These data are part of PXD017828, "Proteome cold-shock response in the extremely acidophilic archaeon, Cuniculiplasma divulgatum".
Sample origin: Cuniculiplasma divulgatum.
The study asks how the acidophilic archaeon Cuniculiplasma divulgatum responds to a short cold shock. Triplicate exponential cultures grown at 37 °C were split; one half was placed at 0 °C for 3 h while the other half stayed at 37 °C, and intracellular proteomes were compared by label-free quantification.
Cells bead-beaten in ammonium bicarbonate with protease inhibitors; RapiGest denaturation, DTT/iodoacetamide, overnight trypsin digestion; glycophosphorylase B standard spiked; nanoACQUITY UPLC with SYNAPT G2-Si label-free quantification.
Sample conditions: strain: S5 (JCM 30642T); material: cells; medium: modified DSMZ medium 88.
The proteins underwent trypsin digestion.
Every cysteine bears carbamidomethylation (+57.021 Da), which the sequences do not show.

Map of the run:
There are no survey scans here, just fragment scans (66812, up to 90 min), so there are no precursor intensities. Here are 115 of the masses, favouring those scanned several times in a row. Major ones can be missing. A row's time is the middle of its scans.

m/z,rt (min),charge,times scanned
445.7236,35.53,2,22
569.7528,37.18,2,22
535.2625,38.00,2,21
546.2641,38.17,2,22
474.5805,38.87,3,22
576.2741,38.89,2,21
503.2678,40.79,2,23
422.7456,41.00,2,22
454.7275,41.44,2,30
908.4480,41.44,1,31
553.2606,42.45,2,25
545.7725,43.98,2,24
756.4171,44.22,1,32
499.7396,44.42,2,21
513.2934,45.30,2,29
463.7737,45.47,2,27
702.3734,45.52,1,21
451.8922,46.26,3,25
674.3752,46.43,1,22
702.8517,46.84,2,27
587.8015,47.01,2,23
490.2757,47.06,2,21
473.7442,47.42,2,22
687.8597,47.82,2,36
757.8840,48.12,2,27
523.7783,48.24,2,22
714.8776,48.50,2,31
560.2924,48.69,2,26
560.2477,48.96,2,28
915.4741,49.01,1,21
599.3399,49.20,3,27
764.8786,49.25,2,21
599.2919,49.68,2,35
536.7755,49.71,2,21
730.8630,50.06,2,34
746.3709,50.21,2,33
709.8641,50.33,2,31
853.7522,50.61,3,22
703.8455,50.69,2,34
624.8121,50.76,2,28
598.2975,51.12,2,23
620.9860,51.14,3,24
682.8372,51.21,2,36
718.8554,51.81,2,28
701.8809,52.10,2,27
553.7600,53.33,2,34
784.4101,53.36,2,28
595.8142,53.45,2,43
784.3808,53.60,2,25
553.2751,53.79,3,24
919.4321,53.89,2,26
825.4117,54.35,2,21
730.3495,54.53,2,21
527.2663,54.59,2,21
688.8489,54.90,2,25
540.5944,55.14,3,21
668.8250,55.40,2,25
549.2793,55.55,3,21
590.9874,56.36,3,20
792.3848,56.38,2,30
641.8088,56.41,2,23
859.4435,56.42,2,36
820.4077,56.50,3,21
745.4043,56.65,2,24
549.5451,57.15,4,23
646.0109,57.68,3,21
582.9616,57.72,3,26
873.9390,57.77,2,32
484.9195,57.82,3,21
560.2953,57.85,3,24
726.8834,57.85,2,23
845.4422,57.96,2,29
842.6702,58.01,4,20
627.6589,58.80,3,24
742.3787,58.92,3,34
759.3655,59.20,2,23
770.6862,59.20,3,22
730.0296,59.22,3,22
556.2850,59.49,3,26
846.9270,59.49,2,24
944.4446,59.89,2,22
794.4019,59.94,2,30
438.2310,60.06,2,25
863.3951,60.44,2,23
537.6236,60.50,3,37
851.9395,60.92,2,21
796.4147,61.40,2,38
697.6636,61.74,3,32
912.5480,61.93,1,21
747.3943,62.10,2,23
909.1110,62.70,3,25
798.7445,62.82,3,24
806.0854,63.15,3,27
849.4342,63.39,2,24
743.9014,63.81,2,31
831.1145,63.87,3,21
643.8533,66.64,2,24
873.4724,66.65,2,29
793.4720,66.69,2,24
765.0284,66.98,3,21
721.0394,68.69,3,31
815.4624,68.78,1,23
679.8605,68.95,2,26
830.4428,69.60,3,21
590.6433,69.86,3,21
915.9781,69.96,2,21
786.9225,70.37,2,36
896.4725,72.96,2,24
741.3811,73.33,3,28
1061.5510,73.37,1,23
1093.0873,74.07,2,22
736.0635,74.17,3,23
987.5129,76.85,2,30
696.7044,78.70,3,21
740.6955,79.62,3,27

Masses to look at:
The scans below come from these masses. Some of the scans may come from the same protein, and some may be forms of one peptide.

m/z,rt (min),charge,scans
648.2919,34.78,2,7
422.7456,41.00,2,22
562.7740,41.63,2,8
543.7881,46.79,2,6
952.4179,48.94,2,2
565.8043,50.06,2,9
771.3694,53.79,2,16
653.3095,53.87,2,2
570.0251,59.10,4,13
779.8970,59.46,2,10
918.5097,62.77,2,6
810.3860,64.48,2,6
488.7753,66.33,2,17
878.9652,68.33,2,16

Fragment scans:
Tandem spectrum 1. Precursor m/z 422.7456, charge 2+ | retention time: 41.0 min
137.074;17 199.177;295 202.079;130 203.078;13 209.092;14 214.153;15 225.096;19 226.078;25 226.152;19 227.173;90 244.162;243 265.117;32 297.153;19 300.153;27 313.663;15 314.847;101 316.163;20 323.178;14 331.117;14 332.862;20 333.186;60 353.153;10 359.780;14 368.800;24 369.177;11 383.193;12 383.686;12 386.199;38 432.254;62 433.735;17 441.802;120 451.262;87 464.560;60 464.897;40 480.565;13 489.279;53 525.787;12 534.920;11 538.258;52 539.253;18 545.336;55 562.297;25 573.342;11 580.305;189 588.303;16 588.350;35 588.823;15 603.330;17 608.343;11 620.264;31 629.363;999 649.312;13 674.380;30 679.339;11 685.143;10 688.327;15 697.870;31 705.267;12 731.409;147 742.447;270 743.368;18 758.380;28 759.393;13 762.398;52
First choice: LGELVGTR [very likely, 90%]
Protein: Tricorn protease (CSP5_0309, A0A1N5SQ32)
Annotated peaks:
300.153,b3
316.163,y3-NH3
333.186,y3
432.254,y4
545.336,y5
674.380,y6
731.409,y7

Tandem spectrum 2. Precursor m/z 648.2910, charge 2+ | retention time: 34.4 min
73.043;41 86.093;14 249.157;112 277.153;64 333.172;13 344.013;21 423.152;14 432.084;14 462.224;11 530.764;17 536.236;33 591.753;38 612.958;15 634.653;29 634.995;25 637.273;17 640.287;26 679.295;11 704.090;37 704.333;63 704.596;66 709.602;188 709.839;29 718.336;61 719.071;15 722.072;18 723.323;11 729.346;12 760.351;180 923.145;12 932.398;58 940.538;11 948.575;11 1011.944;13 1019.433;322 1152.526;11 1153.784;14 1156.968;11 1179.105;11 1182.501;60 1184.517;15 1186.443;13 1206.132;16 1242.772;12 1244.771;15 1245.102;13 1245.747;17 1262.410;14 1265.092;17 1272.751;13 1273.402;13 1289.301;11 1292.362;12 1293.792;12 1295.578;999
First choice: IYSGDPSNEGEK [near certain, 99%]
Protein: Tricorn protease (CSP5_0309, A0A1N5SQ32)
Annotated peaks:
249.157,a2
277.153,b2
333.172,y3
423.152,YSGD internal
462.224,y4
536.236,b5
591.753,y11++
760.351,y7
932.398,y9
1019.433,y10
1182.501,y11
1295.578,precursor

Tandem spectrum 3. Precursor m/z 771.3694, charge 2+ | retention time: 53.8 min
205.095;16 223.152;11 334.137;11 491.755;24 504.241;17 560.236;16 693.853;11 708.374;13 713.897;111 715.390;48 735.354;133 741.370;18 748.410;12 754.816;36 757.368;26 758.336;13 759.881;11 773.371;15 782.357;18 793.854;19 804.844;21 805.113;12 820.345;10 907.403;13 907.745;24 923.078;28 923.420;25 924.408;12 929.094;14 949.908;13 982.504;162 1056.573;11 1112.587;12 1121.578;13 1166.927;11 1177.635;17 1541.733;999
First choice: FGEPEPYPSYSIR [very likely, 90%]
Protein: Tricorn protease (CSP5_0309, A0A1N5SQ32)
Annotated peaks:
205.095,b2
334.137,b3
491.755,y8++
560.236,b5
820.345,b7
982.504,y8

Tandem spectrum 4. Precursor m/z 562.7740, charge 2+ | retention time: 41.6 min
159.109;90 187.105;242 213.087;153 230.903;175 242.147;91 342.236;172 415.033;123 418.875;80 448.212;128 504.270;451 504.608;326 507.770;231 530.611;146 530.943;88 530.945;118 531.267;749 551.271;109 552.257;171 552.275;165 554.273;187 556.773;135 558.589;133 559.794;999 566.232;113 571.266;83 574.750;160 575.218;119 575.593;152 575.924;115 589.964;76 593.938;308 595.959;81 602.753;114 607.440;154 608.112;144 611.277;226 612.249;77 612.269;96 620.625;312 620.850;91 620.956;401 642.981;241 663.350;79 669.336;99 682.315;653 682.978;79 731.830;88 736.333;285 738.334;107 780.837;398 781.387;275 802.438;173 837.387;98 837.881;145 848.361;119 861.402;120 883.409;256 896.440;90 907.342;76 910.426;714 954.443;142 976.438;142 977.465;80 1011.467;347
First choice: LGAFTEETEK [very likely, 90%]
Protein: Tricorn protease (CSP5_0309, A0A1N5SQ32)
Annotated peaks:
242.147,b3
554.273,precursor-NH3++
736.333,y6
883.409,y7
954.443,y8
1011.467,y9

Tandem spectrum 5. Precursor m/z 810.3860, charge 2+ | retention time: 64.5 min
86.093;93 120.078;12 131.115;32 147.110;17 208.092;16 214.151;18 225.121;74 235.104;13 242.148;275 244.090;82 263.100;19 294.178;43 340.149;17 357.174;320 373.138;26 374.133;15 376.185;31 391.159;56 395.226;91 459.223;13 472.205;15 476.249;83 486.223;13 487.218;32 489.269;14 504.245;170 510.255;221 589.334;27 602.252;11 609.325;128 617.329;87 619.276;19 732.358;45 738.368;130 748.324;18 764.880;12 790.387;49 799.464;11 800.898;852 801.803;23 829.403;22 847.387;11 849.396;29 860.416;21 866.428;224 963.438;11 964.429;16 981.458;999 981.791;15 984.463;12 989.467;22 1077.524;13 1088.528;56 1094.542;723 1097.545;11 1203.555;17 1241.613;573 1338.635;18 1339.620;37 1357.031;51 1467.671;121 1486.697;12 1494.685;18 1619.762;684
First choice: no confident match

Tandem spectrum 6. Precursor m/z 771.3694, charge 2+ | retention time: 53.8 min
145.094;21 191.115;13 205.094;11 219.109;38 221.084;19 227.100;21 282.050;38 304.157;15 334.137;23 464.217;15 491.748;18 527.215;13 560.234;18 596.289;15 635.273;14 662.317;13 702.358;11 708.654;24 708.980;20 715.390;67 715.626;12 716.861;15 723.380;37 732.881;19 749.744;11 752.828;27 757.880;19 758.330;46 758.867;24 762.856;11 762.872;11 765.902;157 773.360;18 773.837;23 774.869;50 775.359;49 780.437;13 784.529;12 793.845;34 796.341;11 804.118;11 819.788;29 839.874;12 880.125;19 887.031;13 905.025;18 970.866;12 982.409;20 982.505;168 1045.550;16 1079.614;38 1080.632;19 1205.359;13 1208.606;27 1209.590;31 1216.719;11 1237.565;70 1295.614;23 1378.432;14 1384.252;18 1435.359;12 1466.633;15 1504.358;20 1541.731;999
Same precursor as scan 3 and at about the same time. Recurring here: scan 3's b2, b3, b5, y8 and y8++.
First choice: FGEPEPYPSYSIR [very likely, 90%]
Protein: Tricorn protease (CSP5_0309, A0A1N5SQ32)
Annotated peaks:
205.094,b2
334.137,b3
491.748,y8++
560.234,b5
596.289,y10-NH3++
762.856,precursor-NH3++
982.505,y8
1208.606,y10

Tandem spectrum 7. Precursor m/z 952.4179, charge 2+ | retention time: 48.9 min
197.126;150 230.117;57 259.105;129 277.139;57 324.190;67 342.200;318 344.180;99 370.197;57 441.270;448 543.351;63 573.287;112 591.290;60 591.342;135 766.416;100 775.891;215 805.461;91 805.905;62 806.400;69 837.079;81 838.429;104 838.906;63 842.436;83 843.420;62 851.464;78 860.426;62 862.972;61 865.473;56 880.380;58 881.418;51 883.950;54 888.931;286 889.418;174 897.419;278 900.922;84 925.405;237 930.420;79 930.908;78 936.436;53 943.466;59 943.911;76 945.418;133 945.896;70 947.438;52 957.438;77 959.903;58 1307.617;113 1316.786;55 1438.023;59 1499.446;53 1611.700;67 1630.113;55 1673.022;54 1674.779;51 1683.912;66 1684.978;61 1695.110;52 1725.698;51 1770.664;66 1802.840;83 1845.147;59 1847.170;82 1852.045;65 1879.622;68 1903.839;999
First choice: NGDYFTINSDSTAENQK [toss-up, 60%]
Protein: Tricorn protease (CSP5_0309, A0A1N5SQ32), if the peptide is right
Annotated peaks:
259.105,a3
925.405,b8
943.911,precursor-NH3++
1307.617,y12
1903.839,precursor

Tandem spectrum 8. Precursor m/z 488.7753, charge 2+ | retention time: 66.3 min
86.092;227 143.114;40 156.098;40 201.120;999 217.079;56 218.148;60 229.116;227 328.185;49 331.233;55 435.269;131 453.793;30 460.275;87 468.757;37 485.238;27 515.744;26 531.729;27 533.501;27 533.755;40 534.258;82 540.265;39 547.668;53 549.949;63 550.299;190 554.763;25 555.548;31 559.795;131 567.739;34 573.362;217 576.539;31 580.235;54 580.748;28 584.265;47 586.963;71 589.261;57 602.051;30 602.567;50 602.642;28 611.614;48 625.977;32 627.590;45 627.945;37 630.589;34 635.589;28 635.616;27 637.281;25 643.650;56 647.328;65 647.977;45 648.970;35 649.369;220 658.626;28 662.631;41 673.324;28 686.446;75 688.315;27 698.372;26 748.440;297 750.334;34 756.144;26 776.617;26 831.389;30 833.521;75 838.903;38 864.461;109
First choice: IDVVDIFR [near certain, 98%]
Protein: Predicted CoA-binding protein (CPM_0247, A0A1N5SME1)
Annotated peaks:
201.120,a2
229.116,b2
328.185,b3
435.269,y3
550.299,y4
649.369,y5
748.440,y6

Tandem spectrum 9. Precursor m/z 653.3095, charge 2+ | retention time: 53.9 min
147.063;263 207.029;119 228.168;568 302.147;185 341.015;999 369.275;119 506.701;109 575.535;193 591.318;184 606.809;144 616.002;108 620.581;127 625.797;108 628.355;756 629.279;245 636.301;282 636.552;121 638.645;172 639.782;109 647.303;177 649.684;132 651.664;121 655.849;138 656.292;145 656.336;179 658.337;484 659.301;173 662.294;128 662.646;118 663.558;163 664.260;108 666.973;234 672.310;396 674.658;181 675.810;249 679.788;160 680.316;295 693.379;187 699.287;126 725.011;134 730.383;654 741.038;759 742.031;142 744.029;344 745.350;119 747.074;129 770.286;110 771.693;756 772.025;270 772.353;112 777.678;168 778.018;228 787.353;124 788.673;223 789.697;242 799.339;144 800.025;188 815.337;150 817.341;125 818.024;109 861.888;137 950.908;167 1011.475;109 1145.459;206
First choice: unassigned

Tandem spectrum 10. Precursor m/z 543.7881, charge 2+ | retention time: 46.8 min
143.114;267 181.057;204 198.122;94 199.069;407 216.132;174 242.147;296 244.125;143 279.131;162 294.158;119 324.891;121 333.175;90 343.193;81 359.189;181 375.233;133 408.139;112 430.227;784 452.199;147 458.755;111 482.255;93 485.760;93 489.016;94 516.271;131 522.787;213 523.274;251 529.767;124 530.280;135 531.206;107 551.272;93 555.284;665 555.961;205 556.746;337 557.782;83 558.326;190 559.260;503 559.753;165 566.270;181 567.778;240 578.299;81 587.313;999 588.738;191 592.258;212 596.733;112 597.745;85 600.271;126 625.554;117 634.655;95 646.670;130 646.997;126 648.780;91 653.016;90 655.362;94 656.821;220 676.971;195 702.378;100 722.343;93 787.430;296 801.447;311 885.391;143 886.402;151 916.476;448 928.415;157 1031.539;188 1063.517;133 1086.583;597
First choice: AVESLPDSIR [very likely, 90%]
Protein: Uncharacterized protein (CPM_1504, A0A1N5VUH4)
Annotated peaks:
294.158,y5++
375.233,y3
482.255,b5-H2O
587.313,y5
787.430,y7
916.476,y8

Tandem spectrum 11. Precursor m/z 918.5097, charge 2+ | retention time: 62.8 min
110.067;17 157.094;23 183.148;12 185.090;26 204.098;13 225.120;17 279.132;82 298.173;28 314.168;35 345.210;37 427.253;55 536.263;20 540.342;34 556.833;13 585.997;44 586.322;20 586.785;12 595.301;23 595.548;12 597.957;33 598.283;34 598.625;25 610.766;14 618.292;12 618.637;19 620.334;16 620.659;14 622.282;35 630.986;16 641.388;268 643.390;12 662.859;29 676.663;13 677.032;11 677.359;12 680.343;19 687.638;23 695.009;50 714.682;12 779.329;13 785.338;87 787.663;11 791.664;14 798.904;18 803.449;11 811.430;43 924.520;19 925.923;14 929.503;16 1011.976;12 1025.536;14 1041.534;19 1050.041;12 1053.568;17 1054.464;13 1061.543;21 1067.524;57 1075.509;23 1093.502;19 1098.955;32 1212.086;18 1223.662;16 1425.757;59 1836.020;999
First choice: SPLLTTGLEIHEGDLIK [very likely, 90%]
Protein: Tricorn protease (CSP5_0309, A0A1N5SQ32)
Annotated peaks:
185.090,b2
298.173,b3
662.859,y12++
811.430,y7
924.520,y8
1053.568,y9
1223.662,y11
1425.757,y13
1836.020,precursor

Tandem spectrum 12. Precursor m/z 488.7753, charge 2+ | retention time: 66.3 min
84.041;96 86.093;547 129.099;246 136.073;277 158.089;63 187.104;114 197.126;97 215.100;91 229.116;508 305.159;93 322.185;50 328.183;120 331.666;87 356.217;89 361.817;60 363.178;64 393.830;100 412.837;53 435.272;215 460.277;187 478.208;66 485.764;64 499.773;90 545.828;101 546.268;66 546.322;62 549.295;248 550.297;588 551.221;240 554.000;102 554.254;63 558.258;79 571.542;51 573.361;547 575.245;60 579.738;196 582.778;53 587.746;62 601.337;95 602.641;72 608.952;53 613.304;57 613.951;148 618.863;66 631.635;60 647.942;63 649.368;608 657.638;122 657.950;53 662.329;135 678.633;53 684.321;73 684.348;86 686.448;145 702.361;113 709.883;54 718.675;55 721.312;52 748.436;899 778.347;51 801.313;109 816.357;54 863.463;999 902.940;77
The same precursor as scan 8 and at about the same time. Recurring here: that scan's b2, b3, y3, y4, y5 and y6.
First choice: IDVVDIFR [near certain, 99%]
Protein: Predicted CoA-binding protein (CPM_0247, A0A1N5SME1)
Annotated peaks:
229.116,b2
305.159,y2-NH3
322.185,y2
328.183,b3
435.272,y3
550.297,y4
649.368,y5
748.436,y6
863.463,y7

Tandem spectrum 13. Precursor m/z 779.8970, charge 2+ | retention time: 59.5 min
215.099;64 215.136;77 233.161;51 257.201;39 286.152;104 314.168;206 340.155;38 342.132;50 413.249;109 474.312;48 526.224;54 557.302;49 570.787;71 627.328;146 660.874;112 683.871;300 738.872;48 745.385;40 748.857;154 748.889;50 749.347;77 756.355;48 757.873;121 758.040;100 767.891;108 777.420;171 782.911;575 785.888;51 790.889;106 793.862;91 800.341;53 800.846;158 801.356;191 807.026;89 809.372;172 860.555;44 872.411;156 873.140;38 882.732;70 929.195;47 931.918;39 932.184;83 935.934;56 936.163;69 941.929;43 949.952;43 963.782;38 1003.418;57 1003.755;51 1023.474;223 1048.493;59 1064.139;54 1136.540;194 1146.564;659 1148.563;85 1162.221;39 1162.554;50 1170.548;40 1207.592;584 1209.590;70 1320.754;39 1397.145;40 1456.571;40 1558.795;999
First choice: DVVVPQSLQEAMSR [toss-up, 60%]
Protein: Stomatin (CPM_0341, A0A1N5SVL2), if the peptide is right
Annotated peaks:
215.099,b2
314.168,b3
1146.564,y10
1558.795,precursor

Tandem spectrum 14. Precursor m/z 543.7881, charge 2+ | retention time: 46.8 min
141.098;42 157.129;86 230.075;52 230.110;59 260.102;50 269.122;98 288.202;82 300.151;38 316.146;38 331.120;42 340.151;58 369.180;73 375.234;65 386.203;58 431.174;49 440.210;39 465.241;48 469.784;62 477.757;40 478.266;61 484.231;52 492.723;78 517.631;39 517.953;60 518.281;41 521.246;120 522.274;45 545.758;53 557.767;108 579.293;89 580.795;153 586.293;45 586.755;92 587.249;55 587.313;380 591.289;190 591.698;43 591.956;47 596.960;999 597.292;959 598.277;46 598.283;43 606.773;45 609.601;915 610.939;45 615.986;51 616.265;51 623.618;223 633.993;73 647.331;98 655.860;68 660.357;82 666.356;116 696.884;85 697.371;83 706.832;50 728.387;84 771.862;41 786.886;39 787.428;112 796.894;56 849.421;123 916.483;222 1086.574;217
The same precursor as scan 10 and at about the same time. The peaks in common include that scan's y3, y5 and y7.
First choice: AVESLPDSIR [very likely, 90%]
Protein: Uncharacterized protein (CPM_1504, A0A1N5VUH4)
Annotated peaks:
288.202,y2
300.151,b3
375.234,y3
587.313,y5
787.428,y7
1086.574,precursor

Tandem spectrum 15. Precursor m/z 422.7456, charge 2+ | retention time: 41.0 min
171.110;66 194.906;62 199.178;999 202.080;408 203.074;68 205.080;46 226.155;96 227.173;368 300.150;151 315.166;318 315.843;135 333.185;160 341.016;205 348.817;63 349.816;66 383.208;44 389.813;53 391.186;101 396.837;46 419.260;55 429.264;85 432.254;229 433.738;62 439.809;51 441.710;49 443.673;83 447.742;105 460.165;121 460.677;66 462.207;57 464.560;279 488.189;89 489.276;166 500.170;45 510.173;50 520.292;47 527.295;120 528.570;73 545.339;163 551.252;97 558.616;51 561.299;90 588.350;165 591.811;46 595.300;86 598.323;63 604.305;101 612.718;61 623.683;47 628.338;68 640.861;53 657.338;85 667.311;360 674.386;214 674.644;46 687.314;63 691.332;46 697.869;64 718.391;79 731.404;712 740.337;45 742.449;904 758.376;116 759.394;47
The same precursor as scan 1 and at about the same time. Recurring here: scan 1's b3, y3, y4, y5, y6 and y7.
First choice: LGELVGTR [near certain, 99%]
Protein: Tricorn protease (CSP5_0309, A0A1N5SQ32)
Annotated peaks:
171.110,b2
300.150,b3
333.185,y3
432.254,y4
545.339,y5
674.386,y6
731.404,y7

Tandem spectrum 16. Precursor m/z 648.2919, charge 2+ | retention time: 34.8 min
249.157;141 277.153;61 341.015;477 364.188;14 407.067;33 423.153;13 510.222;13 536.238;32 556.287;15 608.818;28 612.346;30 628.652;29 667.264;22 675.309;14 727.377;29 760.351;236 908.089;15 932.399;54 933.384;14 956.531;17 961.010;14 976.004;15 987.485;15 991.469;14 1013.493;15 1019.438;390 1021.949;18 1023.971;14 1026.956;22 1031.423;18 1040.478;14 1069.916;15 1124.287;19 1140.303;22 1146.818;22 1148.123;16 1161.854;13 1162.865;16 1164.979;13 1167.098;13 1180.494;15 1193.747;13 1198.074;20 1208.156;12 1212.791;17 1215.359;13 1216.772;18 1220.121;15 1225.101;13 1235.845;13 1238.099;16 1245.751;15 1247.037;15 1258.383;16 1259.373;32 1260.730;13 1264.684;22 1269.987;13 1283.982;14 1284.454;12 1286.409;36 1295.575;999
The same precursor as scan 2 and at about the same time. Shared peaks include that scan's b2, b5, y7, y9 and y10.
First choice: IYSGDPSNEGEK [very likely, 90%]
Protein: Tricorn protease (CSP5_0309, A0A1N5SQ32)
Annotated peaks:
277.153,b2
364.188,b3
423.153,YSGD internal
510.222,y10++
536.238,b5
760.351,y7
932.399,y9
1019.438,y10
1295.575,precursor

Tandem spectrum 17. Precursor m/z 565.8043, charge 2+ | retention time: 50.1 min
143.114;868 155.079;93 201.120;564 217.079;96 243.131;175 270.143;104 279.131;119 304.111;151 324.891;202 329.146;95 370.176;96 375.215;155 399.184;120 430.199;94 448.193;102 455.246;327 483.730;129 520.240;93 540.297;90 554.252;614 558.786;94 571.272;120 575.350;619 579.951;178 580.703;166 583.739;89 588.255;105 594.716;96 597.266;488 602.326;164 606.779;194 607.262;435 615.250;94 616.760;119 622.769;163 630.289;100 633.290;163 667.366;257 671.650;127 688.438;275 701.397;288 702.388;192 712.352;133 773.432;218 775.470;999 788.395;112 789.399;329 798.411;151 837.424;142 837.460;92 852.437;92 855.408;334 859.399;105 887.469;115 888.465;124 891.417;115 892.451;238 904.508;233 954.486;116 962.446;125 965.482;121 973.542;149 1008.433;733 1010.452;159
First choice: unknown

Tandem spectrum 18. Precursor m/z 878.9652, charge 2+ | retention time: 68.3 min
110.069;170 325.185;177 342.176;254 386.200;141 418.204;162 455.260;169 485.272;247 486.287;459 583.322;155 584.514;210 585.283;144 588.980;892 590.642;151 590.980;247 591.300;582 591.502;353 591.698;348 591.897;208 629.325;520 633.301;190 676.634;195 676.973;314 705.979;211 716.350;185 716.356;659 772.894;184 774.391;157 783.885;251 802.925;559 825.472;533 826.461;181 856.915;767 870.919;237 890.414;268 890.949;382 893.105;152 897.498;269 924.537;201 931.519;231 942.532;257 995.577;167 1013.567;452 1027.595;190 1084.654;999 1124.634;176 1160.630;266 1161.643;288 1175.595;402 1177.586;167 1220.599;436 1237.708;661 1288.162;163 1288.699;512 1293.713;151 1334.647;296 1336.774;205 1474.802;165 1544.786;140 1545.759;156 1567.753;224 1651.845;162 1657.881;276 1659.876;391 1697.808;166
First choice: VIPINPTFDQWEGLK [very likely, 90%]
Protein: Predicted CoA-binding protein (CPM_0247, A0A1N5SME1)
Annotated peaks:
772.894,y13++
1220.599,y10
1334.647,y11
1544.786,y13
1657.881,y14

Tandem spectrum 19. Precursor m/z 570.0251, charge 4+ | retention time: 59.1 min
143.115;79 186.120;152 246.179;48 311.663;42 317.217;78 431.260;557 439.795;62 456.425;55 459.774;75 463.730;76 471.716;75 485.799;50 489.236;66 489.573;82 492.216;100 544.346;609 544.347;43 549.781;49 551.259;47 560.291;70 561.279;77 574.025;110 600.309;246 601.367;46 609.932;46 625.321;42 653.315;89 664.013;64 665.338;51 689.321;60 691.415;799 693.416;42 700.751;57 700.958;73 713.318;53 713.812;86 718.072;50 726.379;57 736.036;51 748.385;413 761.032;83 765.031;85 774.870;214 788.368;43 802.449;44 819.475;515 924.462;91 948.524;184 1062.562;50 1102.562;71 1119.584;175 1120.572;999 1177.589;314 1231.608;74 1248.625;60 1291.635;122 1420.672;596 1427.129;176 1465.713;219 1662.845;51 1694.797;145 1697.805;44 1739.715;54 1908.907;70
First choice: unidentified

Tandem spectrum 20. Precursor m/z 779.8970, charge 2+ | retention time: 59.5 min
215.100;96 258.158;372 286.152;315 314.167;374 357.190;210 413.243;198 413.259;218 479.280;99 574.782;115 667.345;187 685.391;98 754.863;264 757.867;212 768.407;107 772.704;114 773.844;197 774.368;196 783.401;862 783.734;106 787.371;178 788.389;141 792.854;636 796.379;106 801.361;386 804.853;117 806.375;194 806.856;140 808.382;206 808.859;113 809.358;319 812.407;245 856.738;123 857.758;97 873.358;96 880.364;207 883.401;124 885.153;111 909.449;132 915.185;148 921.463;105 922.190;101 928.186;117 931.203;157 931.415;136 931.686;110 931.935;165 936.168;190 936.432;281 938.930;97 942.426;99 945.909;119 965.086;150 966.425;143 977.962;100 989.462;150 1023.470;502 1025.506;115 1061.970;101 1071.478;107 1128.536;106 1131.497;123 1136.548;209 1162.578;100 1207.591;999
First choice: DVVVPQSLQEAMSR [very likely, 90%]
Protein: Stomatin (CPM_0341, A0A1N5SVL2)
Annotated peaks:
215.100,b2
314.167,b3
413.243,b4
921.463,y8
1128.536,y10-H2O

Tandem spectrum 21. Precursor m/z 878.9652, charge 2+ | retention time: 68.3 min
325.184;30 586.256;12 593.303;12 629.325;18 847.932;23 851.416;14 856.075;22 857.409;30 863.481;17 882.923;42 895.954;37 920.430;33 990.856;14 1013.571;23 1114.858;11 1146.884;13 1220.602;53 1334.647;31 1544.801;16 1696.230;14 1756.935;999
Same precursor as scan 18 and at about the same time. Recurring here: scan 18's y10, y11 and y13.
First choice: VIPINPTFDQWEGLK [toss-up, 60%]
Protein: Predicted CoA-binding protein (CPM_0247, A0A1N5SME1), if the peptide is right
Annotated peaks:
857.409,y7-H2O
1220.602,y10
1334.647,y11
1544.801,y13
1756.935,precursor

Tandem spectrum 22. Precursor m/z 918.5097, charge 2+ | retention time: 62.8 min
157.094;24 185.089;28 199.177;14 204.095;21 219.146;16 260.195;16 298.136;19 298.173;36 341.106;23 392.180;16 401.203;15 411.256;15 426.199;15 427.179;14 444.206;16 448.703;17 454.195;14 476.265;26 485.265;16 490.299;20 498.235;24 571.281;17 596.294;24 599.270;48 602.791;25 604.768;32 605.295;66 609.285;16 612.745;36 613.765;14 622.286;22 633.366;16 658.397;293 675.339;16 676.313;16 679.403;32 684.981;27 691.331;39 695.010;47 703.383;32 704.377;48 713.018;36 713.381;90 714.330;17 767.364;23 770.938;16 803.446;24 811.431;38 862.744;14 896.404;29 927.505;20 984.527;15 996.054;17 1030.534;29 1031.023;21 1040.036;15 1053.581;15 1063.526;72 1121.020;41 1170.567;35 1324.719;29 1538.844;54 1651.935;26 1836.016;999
The same precursor as scan 11 and at about the same time. The peaks in common include that scan's b2, b3 and y7.
First choice: SPLLTTGLEIHEGDLIK [very likely, 90%]
Protein: Tricorn protease (CSP5_0309, A0A1N5SQ32)
Annotated peaks:
157.094,a2
185.089,b2
260.195,y2
298.173,b3
411.256,b4
704.377,y13-H2O++
713.381,y13++
811.431,y7
1324.719,y12
1538.844,y14
1651.935,y15
1836.016,precursor

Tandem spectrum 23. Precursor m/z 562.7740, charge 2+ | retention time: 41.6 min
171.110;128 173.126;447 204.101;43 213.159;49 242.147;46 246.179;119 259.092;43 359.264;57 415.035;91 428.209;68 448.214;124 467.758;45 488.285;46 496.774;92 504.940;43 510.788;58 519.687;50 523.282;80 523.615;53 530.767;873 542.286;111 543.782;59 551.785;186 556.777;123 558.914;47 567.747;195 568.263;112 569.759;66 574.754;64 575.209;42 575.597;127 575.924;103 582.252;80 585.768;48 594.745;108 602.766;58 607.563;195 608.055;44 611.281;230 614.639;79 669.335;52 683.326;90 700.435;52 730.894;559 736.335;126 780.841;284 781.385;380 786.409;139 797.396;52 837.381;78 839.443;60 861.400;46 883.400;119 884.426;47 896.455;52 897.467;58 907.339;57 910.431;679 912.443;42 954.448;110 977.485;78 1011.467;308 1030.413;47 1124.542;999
Same precursor as scan 4 and at about the same time. The peaks in common include that scan's b3, y6, y7, y8 and y9.
First choice: LGAFTEETEK [very likely, 90%]
Protein: Tricorn protease (CSP5_0309, A0A1N5SQ32)
Annotated peaks:
171.110,b2
242.147,b3
736.335,y6
883.400,y7
954.448,y8
1011.467,y9
1124.542,precursor

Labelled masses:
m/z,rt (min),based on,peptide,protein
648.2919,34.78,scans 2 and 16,IYSGDPSNEGEK,Tricorn protease (A0A1N5SQ32)
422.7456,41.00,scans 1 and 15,LGELVGTR,Tricorn protease (A0A1N5SQ32)
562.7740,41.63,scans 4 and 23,LGAFTEETEK,Tricorn protease (A0A1N5SQ32)
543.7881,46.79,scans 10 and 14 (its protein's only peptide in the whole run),AVESLPDSIR,Uncharacterized protein (A0A1N5VUH4) (rests on one peptide)
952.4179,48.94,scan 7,NGDYFTINSDSTAENQK (uncertain),"Tricorn protease (A0A1N5SQ32), if the peptide is right"
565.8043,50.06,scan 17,unlabelled,-
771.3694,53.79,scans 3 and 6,FGEPEPYPSYSIR,Tricorn protease (A0A1N5SQ32)
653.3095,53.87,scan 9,unlabelled,-
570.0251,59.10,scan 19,unlabelled,-
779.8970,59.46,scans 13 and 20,DVVVPQSLQEAMSR,Stomatin (A0A1N5SVL2)
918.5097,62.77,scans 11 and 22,SPLLTTGLEIHEGDLIK,Tricorn protease (A0A1N5SQ32)
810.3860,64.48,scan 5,unlabelled,-
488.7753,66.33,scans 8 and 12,IDVVDIFR,Predicted CoA-binding protein (A0A1N5SME1)
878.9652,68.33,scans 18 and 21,VIPINPTFDQWEGLK,Predicted CoA-binding protein (A0A1N5SME1)

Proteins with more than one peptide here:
- Scans 1, 2, 3, 4, 6, 11, 15, 16, 22 and 23: 5 peptides of Tricorn protease (CSP5_0309, A0A1N5SQ32). These scans cover residues 728-737, 744-772, 904-916 and 943-950 of its 1020 residues. Scan 7 may belong here too.
- Scans 8, 12 and 18: 2 peptides of Predicted CoA-binding protein (CPM_0247, A0A1N5SME1). These scans cover residues 44-58 and 72-79 of its 139 residues. Scan 21 may belong here too.